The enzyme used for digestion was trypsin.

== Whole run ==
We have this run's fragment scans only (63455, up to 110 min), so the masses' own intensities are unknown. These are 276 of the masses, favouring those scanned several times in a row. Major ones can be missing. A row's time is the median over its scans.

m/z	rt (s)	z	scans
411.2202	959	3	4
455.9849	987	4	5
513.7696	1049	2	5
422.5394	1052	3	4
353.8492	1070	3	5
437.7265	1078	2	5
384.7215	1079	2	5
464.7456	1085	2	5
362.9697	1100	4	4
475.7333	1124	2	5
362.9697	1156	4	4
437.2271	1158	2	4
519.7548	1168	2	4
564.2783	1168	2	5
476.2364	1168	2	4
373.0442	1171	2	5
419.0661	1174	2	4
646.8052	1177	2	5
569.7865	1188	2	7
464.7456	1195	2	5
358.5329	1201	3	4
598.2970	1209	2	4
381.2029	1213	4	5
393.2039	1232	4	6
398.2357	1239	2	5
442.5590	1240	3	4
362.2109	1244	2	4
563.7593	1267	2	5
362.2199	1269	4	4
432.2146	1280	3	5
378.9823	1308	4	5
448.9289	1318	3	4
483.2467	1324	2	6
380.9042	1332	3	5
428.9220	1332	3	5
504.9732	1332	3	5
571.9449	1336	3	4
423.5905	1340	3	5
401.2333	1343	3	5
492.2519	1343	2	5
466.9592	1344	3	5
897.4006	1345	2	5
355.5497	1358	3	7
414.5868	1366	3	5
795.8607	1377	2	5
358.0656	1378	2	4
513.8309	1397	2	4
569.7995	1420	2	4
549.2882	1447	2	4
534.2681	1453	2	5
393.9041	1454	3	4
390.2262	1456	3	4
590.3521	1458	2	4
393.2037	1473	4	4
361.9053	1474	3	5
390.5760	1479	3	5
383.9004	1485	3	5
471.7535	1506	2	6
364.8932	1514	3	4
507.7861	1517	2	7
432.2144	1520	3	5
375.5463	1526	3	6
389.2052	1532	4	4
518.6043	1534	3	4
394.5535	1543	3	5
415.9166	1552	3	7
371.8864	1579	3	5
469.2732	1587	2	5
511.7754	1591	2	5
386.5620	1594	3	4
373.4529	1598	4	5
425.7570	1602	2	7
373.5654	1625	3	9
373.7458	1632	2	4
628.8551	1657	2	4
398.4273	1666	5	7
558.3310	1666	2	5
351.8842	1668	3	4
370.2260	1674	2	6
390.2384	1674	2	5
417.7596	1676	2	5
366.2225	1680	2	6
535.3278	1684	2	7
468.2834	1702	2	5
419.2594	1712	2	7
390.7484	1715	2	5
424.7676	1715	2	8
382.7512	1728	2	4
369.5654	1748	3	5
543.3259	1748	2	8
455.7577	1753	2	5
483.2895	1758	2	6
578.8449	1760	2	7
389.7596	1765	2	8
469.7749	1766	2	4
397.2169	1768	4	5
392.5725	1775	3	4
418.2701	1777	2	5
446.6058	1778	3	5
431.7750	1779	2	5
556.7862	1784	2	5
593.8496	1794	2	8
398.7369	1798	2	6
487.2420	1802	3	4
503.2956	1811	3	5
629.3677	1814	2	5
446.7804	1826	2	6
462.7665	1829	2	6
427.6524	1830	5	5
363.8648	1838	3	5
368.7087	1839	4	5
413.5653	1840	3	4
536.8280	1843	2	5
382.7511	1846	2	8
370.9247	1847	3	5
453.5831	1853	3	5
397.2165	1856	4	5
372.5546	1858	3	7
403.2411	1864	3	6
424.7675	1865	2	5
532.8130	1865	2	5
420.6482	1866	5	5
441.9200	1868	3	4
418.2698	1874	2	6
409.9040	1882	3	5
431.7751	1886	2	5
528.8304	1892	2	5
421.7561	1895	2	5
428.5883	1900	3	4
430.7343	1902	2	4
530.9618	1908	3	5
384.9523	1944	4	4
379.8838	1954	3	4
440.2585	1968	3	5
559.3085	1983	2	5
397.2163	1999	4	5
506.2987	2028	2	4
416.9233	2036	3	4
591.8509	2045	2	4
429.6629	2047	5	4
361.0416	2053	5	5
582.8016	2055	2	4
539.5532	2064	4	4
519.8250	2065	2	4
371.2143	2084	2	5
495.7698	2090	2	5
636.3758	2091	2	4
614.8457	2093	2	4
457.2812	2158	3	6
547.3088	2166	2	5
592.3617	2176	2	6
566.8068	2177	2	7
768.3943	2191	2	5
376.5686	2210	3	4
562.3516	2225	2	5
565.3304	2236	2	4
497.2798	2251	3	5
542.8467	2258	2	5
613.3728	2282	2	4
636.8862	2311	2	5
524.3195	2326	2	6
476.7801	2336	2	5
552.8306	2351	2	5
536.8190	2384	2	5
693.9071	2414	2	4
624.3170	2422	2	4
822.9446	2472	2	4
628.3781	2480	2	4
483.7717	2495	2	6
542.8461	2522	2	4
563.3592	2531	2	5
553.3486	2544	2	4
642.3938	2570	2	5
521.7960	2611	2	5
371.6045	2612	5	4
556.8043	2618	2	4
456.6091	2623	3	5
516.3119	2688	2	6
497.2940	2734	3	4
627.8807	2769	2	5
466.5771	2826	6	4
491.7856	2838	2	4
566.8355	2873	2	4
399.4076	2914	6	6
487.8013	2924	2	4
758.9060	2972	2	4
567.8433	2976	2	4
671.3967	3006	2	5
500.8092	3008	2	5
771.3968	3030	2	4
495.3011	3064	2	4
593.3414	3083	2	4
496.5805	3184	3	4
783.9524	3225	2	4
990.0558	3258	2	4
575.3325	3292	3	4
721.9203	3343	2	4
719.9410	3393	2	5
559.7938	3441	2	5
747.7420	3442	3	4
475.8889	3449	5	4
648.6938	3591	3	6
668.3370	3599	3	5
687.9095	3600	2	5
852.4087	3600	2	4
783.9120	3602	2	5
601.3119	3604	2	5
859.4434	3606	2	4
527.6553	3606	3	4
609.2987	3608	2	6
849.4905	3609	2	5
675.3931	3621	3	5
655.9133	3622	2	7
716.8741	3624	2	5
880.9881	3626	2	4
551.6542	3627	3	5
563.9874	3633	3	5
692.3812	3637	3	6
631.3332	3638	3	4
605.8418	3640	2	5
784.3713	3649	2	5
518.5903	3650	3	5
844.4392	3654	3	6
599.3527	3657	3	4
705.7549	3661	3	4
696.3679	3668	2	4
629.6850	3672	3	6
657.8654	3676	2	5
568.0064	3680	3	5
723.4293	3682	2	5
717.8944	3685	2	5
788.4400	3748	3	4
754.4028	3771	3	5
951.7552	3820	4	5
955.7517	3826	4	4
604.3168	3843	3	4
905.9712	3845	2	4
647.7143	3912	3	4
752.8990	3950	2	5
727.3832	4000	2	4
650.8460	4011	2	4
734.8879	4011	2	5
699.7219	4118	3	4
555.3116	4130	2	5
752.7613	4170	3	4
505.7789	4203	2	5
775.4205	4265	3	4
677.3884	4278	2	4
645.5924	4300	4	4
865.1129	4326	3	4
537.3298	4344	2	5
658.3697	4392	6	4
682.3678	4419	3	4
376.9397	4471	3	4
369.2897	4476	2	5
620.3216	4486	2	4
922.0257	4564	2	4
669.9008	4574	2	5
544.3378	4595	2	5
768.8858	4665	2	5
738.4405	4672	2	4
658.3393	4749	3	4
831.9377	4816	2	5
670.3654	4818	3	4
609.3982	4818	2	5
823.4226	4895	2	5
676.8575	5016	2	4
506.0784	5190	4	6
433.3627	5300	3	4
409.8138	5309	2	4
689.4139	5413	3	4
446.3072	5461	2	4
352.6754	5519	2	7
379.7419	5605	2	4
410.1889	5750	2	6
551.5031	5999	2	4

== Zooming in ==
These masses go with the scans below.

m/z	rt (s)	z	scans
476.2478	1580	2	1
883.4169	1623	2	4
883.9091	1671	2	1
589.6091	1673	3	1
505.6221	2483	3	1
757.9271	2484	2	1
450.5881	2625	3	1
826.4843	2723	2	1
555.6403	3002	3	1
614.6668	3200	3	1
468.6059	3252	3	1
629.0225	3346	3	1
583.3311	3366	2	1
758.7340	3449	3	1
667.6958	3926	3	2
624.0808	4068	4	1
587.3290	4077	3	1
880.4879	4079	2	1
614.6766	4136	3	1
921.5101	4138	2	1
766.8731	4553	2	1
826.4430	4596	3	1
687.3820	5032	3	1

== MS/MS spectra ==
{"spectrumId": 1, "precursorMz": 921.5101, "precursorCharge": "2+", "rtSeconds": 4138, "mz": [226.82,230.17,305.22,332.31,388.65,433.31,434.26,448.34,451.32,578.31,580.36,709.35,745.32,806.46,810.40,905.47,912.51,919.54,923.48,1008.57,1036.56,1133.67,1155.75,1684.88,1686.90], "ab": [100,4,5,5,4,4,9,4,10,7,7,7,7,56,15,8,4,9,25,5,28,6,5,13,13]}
Likeliest peptide: [TMTpro]-ESGMTLLPEEK[TMTpro]
Est. probability: 0.99
Fragment annotation:
305.22	intact tag
433.31	y1-H2O
434.26	b1
451.32	y1
578.31	b3
580.36	y2
709.35	b4
806.46	y4
810.40	b5
905.47	b6-H2O
919.54	y5
923.48	b6
1008.57	a7
1036.56	b7
1133.67	y7

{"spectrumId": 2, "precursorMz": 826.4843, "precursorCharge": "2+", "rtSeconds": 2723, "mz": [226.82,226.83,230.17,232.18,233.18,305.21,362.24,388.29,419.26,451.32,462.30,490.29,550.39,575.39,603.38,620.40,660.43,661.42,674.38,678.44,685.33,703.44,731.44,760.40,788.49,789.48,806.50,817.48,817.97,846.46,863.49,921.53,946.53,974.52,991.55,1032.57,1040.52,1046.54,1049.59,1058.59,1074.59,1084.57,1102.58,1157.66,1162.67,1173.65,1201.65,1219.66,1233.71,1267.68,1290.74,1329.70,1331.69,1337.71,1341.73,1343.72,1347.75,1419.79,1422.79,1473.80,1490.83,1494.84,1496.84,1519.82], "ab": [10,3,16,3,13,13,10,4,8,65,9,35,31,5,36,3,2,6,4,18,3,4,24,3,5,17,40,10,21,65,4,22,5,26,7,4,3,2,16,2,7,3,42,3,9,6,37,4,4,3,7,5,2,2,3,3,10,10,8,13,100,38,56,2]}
Likeliest peptide: [TMTpro]-GGALQDQQVK[TMTpro]
Est. probability: 0.99
Fragment annotation:
305.21	intact tag
362.24	b1
419.26	b2
451.32	y1
462.30	a3
490.29	b3
550.39	y2
575.39	a4
603.38	b4
660.43	y3-H2O
661.42	y3-NH3
678.44	y3
703.44	a5
731.44	b5
788.49	y4-H2O
789.48	y4-NH3
806.50	y4
817.48	prec-H2O^2+
817.97	prec-NH3^2+
846.46	b6
921.53	y5
974.52	b7
1032.57	y6-NH3
1049.59	y6
1074.59	a8
1084.57	b8-H2O
1102.58	b8
1162.67	y7
1173.65	a9
1201.65	b9
1233.71	y8
1290.74	y9

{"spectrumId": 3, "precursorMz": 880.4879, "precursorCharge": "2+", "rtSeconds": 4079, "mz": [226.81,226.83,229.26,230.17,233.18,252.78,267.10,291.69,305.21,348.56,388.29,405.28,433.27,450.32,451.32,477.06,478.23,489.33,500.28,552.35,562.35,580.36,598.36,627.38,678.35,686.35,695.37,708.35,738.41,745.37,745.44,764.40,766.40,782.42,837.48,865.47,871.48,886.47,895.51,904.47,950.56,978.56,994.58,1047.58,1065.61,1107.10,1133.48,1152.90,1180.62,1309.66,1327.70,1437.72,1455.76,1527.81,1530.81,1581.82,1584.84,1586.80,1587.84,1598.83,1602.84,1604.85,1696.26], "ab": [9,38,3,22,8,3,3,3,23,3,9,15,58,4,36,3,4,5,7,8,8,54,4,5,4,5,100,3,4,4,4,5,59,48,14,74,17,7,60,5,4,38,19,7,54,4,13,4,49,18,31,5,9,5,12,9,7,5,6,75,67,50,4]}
Likeliest peptide: [TMTpro]-QFDAVLSDEK[TMTpro]
Est. probability: 0.99
Fragment annotation:
305.21	intact tag
405.28	a1
433.27	b1
451.32	y1
552.35	a2
562.35	y2-H2O
580.36	y2
695.37	b3
738.41	a4
764.40	y4-H2O
766.40	b4
782.42	y4
837.48	a5
865.47	b5
871.48	prec-H2O^2+
895.51	y5
950.56	a6
978.56	b6
994.58	y6
1047.58	b7-H2O
1180.62	b8
1309.66	b9
1327.70	y9

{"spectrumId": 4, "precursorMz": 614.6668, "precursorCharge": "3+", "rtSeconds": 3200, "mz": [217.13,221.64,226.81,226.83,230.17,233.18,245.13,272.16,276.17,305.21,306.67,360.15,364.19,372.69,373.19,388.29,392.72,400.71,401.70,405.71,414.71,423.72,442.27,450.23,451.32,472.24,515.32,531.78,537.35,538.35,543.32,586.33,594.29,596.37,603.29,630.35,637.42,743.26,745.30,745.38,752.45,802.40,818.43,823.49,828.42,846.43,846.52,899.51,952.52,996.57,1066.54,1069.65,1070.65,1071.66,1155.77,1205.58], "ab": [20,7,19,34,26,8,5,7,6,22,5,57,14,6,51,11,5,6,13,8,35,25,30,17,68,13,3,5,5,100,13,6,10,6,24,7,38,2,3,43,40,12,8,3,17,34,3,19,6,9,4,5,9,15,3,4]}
Likeliest peptide: [TMTpro]-HTSDTPFDVSK[TMTpro]
Est. probability: 0.99
Fragment annotation:
217.13	PF-CO internal
221.64	b1^2+
245.13	PF internal
272.16	b2^2+
305.21	intact tag
306.67	b3-H2O^2+
360.15	PFD internal
364.19	b4-H2O^2+
373.19	b4^2+
414.71	b5-H2O^2+
423.72	b5^2+
442.27	b1
451.32	y1
472.24	b6^2+
515.32	a2
538.35	y2
543.32	b2
594.29	b8-H2O^2+
603.29	b8^2+
630.35	b3
637.42	y3
745.38	b4
752.45	y4
818.43	a5
828.42	b5-H2O
846.43	b5
899.51	y5
996.57	y6
1205.58	b8

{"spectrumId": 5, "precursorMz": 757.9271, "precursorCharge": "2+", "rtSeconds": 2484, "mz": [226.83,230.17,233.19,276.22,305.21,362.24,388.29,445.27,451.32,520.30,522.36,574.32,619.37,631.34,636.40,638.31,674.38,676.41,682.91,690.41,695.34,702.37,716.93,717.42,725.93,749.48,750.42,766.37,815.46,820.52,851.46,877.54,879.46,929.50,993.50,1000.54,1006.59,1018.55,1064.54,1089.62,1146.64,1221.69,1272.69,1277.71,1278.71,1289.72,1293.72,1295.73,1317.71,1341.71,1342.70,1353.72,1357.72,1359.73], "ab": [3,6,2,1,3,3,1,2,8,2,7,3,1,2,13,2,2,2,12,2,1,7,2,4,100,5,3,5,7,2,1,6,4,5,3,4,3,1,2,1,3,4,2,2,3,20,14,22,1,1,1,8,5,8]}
Likeliest peptide: [TMTpro]-GM[Oxidation]EGAINAK[TMTpro]
Est. probability: 0.99
Fragment annotation:
305.21	intact tag
362.24	b1
445.27	b2-CH4SO
451.32	y1
522.36	y2
574.32	b3-CH4SO
619.37	y3-NH3
631.34	b4-CH4SO
636.40	y3
638.31	b3
695.34	b4
702.37	b5-CH4SO
725.93	prec-CH4SO^2+
749.48	y4
766.37	b5
815.46	b6-CH4SO
820.52	y5
851.46	a6
877.54	y6
879.46	b6
929.50	b7-CH4SO
993.50	b7
1000.54	b8-CH4SO
1006.59	y7
1064.54	b8
1089.62	y8-CH4SO

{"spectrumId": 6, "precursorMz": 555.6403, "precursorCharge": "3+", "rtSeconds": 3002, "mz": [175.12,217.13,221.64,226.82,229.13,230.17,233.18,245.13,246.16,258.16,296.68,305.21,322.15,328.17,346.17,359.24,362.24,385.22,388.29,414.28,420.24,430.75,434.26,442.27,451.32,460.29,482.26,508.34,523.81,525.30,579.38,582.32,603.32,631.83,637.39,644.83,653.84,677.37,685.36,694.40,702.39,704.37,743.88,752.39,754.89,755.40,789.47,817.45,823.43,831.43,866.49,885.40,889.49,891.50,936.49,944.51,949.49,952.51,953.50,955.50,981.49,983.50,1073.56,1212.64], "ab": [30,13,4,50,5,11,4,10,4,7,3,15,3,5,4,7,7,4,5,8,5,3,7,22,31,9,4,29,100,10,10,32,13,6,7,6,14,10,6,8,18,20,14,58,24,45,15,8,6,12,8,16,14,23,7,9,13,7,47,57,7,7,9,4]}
Likeliest peptide: [TMTpro]-MRELENQTLAR
Est. probability: 0.99
Fragment annotation:
175.12	y1
221.64	y4-H2O^2+
229.13	y2-NH3
246.16	y2
296.68	b2^2+
305.21	intact tag
359.24	y3
442.27	y4-H2O
460.29	y4
482.26	b5^2+
603.32	b7^2+
644.83	b8-H2O^2+
653.84	b8^2+
685.36	y6-NH3
702.39	y6
704.37	b3-NH3
817.45	b4-NH3
831.43	y7
944.51	y8
1073.56	y9
1212.64	y10-NH3

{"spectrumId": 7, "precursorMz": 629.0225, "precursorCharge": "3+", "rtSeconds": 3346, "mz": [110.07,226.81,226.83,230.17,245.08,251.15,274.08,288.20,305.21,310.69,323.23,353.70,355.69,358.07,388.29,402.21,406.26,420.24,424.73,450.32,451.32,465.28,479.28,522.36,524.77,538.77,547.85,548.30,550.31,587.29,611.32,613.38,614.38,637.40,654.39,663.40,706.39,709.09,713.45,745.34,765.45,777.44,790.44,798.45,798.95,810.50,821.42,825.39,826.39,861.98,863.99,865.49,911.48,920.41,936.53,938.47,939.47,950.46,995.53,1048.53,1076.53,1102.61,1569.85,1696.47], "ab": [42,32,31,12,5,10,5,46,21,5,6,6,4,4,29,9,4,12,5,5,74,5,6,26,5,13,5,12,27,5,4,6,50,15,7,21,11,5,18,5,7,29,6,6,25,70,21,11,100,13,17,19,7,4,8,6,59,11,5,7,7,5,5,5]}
Likeliest peptide: [TMTpro]-SSAINLTENEAK[TMTpro]
Est. probability: 0.99
Fragment annotation:
305.21	intact tag
451.32	y1
479.28	b2
522.36	y2
550.31	b3
663.40	b4
765.45	y4
777.44	b5
995.53	y6
1102.61	b8-H2O
Likely co-fragmented peptide: [TMTpro]-DQYDLHPVYK[TMTpro] [z=3] - b2 548.30, y2 614.38, y3 713.45, y4 810.50, b4 826.39, b5 939.47, b6 1076.53

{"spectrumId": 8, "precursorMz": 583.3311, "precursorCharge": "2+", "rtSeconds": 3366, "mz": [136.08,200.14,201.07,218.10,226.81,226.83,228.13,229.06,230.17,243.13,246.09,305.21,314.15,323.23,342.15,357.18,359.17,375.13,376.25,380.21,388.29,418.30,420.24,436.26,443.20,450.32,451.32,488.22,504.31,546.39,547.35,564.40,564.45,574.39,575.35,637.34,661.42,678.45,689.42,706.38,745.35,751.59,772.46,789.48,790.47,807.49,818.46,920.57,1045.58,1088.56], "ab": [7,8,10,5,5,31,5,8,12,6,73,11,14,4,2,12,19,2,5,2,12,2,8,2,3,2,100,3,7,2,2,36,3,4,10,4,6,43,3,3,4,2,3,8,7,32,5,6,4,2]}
Likeliest peptide: MNIENLK[TMTpro]
Est. probability: 0.50
Next best: MNLENLK[TMTpro] (0.50)
Fragment annotation (first sequence):
200.14	NI-CO internal
218.10	a2
228.13	NI internal
229.06	b2-NH3
243.13	IE internal
246.09	b2
305.21	intact tag
342.15	b3-NH3
357.18	NIE internal
359.17	b3
451.32	y1
488.22	b4
546.39	y2-H2O
564.40	y2
661.42	y3-NH3
678.45	y3
789.48	y4-H2O
790.47	y4-NH3
807.49	y4
920.57	y5

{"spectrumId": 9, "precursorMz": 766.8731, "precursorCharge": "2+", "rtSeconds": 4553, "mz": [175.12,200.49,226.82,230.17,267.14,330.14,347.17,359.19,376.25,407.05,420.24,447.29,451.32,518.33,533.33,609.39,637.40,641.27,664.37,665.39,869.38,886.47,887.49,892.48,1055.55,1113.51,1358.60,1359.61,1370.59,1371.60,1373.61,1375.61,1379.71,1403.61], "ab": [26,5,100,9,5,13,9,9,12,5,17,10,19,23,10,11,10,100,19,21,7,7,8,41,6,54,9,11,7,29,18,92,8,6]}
Likeliest peptide: [TMTpro]-DLMLDYMGDR
Est. probability: 0.99
Fragment annotation:
175.12	y1
330.14	y3-NH3
347.17	y3
420.24	b1
533.33	b2
641.27	y5
664.37	b3
869.38	y7
892.48	b5
1113.51	y9

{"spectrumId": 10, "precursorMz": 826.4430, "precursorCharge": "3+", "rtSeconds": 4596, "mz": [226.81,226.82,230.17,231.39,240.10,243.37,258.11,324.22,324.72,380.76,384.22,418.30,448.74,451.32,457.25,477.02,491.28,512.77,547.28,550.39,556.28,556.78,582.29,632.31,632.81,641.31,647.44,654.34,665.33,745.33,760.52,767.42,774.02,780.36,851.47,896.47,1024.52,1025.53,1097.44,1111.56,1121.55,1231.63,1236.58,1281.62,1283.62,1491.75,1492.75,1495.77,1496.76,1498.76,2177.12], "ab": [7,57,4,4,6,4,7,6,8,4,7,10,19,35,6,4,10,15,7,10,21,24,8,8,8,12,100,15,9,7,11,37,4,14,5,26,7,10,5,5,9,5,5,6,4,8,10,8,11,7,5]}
Likeliest peptide: [TMTpro]-ADYLEQSSTMASEIPVK[TMTpro]
Est. probability: 0.99
Fragment annotation:
240.10	EQ-H2O internal
258.11	EQ internal
324.22	y3^2+
380.76	y4^2+
451.32	y1
491.28	b2
550.39	y2
647.44	y3
654.34	b3
760.52	y4
767.42	b4
896.47	b5
1024.52	b6
1111.56	b7
1281.62	b9-H2O

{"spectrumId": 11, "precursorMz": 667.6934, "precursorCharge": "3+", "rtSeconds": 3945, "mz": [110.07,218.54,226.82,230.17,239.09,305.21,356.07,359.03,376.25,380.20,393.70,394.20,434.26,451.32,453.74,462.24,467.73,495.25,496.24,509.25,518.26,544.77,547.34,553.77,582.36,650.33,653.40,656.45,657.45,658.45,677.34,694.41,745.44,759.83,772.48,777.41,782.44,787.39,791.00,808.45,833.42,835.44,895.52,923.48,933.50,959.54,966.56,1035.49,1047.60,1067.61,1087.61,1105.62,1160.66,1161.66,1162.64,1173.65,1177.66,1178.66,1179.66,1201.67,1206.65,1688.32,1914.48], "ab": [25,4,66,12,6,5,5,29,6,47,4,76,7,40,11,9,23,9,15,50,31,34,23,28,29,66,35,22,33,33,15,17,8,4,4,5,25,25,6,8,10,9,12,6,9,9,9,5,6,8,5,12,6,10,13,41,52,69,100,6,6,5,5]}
Likeliest peptide: [TMTpro]-TEDHFTALEAMK[TMTpro]
Est. probability: 0.99
Fragment annotation:
110.07	immonium H
305.21	intact tag
394.20	b4^2+
451.32	y1
467.73	b5^2+
509.25	b6-H2O^2+
518.26	b6^2+
544.77	b7-H2O^2+
553.77	b7^2+
582.36	y2
650.33	b3
653.40	y3
782.44	y4
787.39	b4
895.52	y5
966.56	y6
1067.61	y7

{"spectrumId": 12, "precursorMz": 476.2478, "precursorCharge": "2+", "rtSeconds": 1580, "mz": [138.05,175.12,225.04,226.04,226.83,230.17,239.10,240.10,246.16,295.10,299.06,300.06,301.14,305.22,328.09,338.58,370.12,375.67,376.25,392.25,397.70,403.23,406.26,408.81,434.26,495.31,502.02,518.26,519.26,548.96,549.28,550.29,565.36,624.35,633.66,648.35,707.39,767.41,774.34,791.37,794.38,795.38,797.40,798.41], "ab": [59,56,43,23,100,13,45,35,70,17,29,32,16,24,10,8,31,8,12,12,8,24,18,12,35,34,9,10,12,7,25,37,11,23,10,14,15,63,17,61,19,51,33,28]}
Likeliest peptide: unidentified

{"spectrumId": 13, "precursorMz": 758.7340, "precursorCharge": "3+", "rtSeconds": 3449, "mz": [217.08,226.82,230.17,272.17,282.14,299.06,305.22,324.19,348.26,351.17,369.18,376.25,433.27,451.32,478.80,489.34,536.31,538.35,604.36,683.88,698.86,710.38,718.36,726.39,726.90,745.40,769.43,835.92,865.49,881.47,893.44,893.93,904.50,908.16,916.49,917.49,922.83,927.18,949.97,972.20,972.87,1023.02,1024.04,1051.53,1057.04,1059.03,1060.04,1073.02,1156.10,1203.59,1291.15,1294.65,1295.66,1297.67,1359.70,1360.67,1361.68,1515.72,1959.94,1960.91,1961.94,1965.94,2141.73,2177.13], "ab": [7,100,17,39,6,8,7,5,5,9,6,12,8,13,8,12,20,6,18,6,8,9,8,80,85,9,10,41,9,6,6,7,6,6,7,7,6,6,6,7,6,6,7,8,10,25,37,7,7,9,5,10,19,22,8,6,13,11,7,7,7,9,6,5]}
Likeliest peptide: [TMTpro]-AIN[Deamidated]YGYTDDRVYSK[TMTpro]
Est. probability: 0.99
Fragment annotation:
305.22	intact tag
348.26	a1
376.25	b1
451.32	y1
478.80	y5^2+
489.34	b2
536.31	y6^2+
538.35	y2
604.36	b3
835.92	y11^2+
893.44	y12^2+
893.93	y12^2+ isotope
949.97	y13^2+
1203.59	b8

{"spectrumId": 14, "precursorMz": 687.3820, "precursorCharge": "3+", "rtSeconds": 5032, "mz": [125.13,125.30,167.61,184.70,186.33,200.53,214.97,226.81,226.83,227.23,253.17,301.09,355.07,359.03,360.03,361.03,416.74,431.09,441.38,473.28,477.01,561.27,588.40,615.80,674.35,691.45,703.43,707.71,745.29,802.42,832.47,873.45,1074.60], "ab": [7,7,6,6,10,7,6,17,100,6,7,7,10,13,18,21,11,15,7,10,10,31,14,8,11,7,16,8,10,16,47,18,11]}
Likeliest peptide: [TMTpro]-ALVDELELAQLSANNR
Est. probability: 0.99
Fragment annotation:
561.27	y5
588.40	b3
674.35	y6
703.43	b4
802.42	y7
832.47	b5
873.45	y8
1074.60	b7

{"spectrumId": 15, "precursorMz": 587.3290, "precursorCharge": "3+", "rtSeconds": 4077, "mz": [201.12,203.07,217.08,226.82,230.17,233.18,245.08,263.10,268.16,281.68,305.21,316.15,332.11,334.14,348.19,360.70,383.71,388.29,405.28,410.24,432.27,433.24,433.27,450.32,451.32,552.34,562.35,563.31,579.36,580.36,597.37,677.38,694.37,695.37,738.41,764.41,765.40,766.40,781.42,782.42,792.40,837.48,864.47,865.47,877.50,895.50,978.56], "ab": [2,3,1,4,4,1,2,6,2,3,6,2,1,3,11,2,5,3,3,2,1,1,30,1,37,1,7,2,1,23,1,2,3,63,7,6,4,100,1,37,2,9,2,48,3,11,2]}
The same neutral mass as scan 3, in a different charge state and at about the same time. Shared peaks include scan 3's b3, b4, b5, b6, y1, y2, y4 and y5.
Likeliest peptide: [TMTpro]-QFDAVLSDEK[TMTpro]
Est. probability: 0.99
Fragment annotation:
201.12	LS internal
203.07	SD internal
217.08	DE-CO internal
245.08	DE internal
263.10	FD internal
281.68	y2-H2O^2+
305.21	intact tag
316.15	LSD internal
332.11	SDE internal
334.14	FDA internal
405.28	a1
433.27	b1
451.32	y1
552.34	a2
562.35	y2-H2O
563.31	b2-NH3
580.36	y2
677.38	y3-H2O
695.37	b3
738.41	a4
764.41	y4-H2O
766.40	b4
782.42	y4
837.48	a5
865.47	b5
877.50	y5-H2O
895.50	y5
978.56	b6

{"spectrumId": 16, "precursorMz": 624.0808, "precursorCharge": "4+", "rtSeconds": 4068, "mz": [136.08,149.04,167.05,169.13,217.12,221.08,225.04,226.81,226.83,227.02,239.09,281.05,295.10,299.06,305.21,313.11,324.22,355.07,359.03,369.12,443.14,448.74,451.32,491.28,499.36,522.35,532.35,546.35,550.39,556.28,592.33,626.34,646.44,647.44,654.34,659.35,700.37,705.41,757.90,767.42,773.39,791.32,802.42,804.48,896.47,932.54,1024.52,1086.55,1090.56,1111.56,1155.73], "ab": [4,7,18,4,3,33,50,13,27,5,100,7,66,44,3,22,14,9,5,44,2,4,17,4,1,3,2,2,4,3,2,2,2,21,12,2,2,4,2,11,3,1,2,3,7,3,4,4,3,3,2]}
Relative to scan 10, the neutral mass is about 15.99 Da heavier. Shared peaks include that scan's b4, b5, b6, b7, y1, y2, y3 and y3^2+.
Likeliest peptide: [TMTpro]-ADYLEQSSTM[Oxidation]ASEIPVK[TMTpro]
Est. probability: 0.99
Fragment annotation:
136.08	immonium Y
305.21	intact tag
324.22	y3^2+
451.32	y1
491.28	b2
550.39	y2
626.34	a3
647.44	y3
654.34	b3
767.42	b4
896.47	b5
1024.52	b6
1111.56	b7

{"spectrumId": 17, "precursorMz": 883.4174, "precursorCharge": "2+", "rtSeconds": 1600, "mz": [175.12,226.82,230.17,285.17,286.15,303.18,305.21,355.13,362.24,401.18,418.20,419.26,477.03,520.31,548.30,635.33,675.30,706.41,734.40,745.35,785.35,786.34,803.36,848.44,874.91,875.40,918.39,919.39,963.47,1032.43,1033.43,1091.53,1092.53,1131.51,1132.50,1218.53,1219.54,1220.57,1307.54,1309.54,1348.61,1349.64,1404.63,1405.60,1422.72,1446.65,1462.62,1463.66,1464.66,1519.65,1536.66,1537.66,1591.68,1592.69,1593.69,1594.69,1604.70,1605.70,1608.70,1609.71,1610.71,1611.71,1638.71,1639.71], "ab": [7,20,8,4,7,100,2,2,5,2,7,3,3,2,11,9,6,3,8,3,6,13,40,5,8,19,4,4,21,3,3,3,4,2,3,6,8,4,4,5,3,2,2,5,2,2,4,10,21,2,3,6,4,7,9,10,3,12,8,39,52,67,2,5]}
Likeliest peptide: [TMTpro]-GGESVNDQGAEDQR
Est. probability: 0.99
Fragment annotation:
175.12	y1
285.17	y2-H2O
286.15	y2-NH3
303.18	y2
305.21	intact tag
362.24	b1
401.18	y3-NH3
418.20	y3
419.26	b2
520.31	a3
548.30	b3
635.33	b4
675.30	y6
706.41	a5
734.40	b5
785.35	y7-H2O
786.34	y7-NH3
803.36	y7
848.44	b6
874.91	prec-NH3^2+
918.39	y8
919.39	y8 isotope
963.47	b7
1032.43	y9
1033.43	y9 isotope
1091.53	b8
1092.53	b8 isotope
1131.51	y10
1132.50	y10 isotope
1218.53	y11
1219.54	y11 isotope
1463.66	b12

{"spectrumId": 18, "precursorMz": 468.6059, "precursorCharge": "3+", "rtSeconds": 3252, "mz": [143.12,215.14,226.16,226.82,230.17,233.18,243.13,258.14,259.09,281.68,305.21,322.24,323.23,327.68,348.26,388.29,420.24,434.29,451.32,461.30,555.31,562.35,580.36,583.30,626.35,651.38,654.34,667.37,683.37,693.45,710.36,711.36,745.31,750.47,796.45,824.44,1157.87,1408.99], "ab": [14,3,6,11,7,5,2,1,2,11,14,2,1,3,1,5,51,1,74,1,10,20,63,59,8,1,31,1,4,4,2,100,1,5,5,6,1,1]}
Likeliest peptide: [TMTpro]-DYAGLEK[TMTpro]
Est. probability: 0.99
Fragment annotation:
215.14	LE-CO internal
226.16	y1^2+
243.13	LE internal
281.68	y2-H2O^2+
305.21	intact tag
420.24	b1
434.29	y1-NH3
451.32	y1
555.31	a2
562.35	y2-H2O
580.36	y2
583.30	b2
626.35	a3
654.34	b3
683.37	a4
693.45	y3
711.36	b4
750.47	y4
796.45	a5
824.44	b5

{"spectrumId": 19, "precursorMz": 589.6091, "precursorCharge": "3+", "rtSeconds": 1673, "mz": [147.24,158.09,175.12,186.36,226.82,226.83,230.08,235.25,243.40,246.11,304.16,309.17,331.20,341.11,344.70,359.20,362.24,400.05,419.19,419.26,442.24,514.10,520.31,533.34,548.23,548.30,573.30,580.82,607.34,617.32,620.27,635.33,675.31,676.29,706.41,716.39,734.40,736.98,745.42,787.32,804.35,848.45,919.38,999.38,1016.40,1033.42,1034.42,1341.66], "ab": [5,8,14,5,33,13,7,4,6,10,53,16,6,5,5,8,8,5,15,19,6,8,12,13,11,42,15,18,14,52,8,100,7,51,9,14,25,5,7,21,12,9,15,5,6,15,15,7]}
Relative to scan 17, the neutral mass is about 0.99 Da heavier. The peaks in common include scan 17's b1, b2, b3, b4, b5, b6 and y1. Moved by the same mass: scan 17's y2 to 304.16, y3 to 419.19, y6 to 676.29, y7 to 804.35, y8 to 919.38.
Likeliest peptide: [TMTpro]-GGESVNDQGAEDQ[Deamidated]R
Est. probability: 0.99
Fragment annotation:
158.09	y1-NH3
175.12	y1
230.08	ND internal
304.16	y2
362.24	b1
419.19	y3
419.26	b2
520.31	a3
548.23	y4
548.30	b3
607.34	a4
617.32	b4-H2O
635.33	b4
676.29	y6
706.41	a5
716.39	b5-H2O
734.40	b5
787.32	y7-NH3
804.35	y7
848.45	b6
919.38	y8
1016.40	y9-NH3
1033.42	y9
1034.42	y9 isotope

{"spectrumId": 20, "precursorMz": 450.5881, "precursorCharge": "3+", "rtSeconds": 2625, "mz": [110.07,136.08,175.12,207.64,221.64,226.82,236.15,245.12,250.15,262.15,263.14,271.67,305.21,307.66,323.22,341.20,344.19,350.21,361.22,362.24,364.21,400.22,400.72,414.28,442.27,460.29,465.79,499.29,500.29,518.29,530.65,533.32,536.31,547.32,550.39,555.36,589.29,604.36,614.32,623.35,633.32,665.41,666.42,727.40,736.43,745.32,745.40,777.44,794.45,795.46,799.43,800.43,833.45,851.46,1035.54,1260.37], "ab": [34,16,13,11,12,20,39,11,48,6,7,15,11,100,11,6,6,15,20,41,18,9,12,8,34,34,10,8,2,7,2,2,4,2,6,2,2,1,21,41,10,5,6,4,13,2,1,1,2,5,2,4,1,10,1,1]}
Likeliest peptide: [TMTpro]-GHDLYVVSR
Est. probability: 0.99
Fragment annotation:
110.07	immonium H
136.08	immonium Y
175.12	y1
221.64	y4-H2O^2+
245.12	y2-NH3
250.15	b2^2+
262.15	y2
263.14	YV internal
305.21	intact tag
307.66	b3^2+
344.19	y3-NH3
361.22	y3
362.24	b1
364.21	b4^2+
442.27	y4-H2O
460.29	y4
499.29	b2
614.32	b3
623.35	y5
727.40	b4
736.43	y6
833.45	y7-H2O
851.46	y7

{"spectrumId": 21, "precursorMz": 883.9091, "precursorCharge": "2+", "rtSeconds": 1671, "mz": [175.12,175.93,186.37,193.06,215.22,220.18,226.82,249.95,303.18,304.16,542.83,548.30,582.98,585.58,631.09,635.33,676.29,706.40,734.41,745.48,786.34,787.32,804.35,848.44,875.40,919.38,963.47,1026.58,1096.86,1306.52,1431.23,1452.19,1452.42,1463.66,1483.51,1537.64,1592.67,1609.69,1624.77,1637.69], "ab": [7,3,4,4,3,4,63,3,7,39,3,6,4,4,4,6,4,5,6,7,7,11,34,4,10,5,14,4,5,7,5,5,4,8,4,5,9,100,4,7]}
The same neutral mass as scan 19, at another charge and at about the same time. The peaks in common include scan 19's b4, b5, b6, y1, y2, y6, y7 and y8.
Likeliest peptide: [TMTpro]-GGESVNDQGAEDQ[Deamidated]R
Est. probability: 0.99
Fragment annotation:
175.12	y1
304.16	y2
548.30	b3
635.33	b4
676.29	y6
706.40	a5
734.41	b5
786.34	y7-H2O
787.32	y7-NH3
804.35	y7
848.44	b6
875.40	prec-NH3^2+
919.38	y8
963.47	b7
1463.66	b12

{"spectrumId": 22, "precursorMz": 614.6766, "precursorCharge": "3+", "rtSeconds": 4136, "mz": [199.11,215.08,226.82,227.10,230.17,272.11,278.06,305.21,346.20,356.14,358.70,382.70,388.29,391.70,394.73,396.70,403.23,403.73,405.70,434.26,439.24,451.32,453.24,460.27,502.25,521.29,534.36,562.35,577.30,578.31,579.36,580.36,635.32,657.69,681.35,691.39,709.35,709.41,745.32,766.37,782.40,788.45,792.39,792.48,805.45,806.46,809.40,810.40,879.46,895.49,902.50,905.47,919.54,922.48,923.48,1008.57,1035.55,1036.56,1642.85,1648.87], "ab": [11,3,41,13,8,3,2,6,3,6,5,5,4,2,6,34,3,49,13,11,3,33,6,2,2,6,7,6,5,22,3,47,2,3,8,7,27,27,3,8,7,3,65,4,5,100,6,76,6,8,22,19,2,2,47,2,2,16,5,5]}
The same neutral mass as scan 1, in a different charge state and at about the same time. Shared peaks include scan 1's b4, b5, b6, b7, y1, y2, y4 and y5.
Likeliest peptide: [TMTpro]-ESGMTLLPEEK[TMTpro]
Est. probability: 0.99
Fragment annotation:
199.11	PE-CO internal
227.10	PE internal
305.21	intact tag
346.20	y3-H2O^2+
356.14	PEE internal
394.73	y4-H2O^2+
403.73	y4^2+
434.26	b1
451.32	y1
460.27	y5^2+
521.29	b2
562.35	y2-H2O
578.31	b3
580.36	y2
681.35	a4
691.39	y3-H2O
709.35	b4
709.41	y3
782.40	a5
788.45	y4-H2O
792.39	b5-H2O
806.46	y4
810.40	b5
895.49	a6
905.47	b6-H2O
919.54	y5
923.48	b6
1008.57	a7
1036.56	b7

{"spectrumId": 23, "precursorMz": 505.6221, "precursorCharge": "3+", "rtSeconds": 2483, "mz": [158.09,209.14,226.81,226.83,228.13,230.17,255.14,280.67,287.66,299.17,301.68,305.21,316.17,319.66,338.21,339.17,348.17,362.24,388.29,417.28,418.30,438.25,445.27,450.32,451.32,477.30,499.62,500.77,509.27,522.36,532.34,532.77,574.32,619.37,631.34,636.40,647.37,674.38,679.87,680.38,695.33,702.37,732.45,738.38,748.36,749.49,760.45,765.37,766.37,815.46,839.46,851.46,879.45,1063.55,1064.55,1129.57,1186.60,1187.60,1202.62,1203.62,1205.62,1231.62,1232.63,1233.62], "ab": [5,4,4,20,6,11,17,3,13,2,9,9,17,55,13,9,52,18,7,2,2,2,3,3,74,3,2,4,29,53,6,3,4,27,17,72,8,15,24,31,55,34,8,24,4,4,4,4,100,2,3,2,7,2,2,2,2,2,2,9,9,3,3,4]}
Same neutral mass as scan 5, at another charge and at about the same time. Shared peaks include scan 5's b1, b4, b5, b6, y1, y2, y3 and y4.
Likeliest peptide: [TMTpro]-GM[Oxidation]EGAINAK[TMTpro]
Est. probability: 0.99
Fragment annotation:
228.13	IN internal
299.17	AIN internal
305.21	intact tag
362.24	b1
445.27	b2-CH4SO
451.32	y1
499.62	prec-H2O^3+
509.27	b2
522.36	y2
574.32	b3-CH4SO
619.37	y3-NH3
631.34	b4-CH4SO
636.40	y3
695.33	b4
702.37	b5-CH4SO
732.45	y4-NH3
738.38	a5
748.36	b5-H2O
749.49	y4
766.37	b5
815.46	b6-CH4SO
851.46	a6
879.45	b6

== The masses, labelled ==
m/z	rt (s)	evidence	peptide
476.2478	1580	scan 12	unknown
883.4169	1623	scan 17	[TMTpro]-GGESVNDQGAEDQR
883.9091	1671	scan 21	[TMTpro]-GGESVNDQGAEDQ[Deamidated]R
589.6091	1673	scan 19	[TMTpro]-GGESVNDQGAEDQ[Deamidated]R
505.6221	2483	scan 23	[TMTpro]-GM[Oxidation]EGAINAK[TMTpro]
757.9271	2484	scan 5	[TMTpro]-GM[Oxidation]EGAINAK[TMTpro]
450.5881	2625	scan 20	[TMTpro]-GHDLYVVSR
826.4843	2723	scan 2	[TMTpro]-GGALQDQQVK[TMTpro]
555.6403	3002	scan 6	[TMTpro]-MRELENQTLAR
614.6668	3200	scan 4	[TMTpro]-HTSDTPFDVSK[TMTpro]
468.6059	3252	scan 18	[TMTpro]-DYAGLEK[TMTpro]
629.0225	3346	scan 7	[TMTpro]-SSAINLTENEAK[TMTpro]
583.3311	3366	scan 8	MNIENLK[TMTpro] (I or L uncertain)
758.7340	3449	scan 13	[TMTpro]-AIN[Deamidated]YGYTDDRVYSK[TMTpro]
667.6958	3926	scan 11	[TMTpro]-TEDHFTALEAMK[TMTpro]
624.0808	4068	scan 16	[TMTpro]-ADYLEQSSTM[Oxidation]ASEIPVK[TMTpro]
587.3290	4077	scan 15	[TMTpro]-QFDAVLSDEK[TMTpro]
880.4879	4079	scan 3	[TMTpro]-QFDAVLSDEK[TMTpro]
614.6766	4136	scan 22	[TMTpro]-ESGMTLLPEEK[TMTpro]
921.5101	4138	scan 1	[TMTpro]-ESGMTLLPEEK[TMTpro]
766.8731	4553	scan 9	[TMTpro]-DLMLDYMGDR
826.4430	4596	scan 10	[TMTpro]-ADYLEQSSTMASEIPVK[TMTpro]
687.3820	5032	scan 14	[TMTpro]-ALVDELELAQLSANNR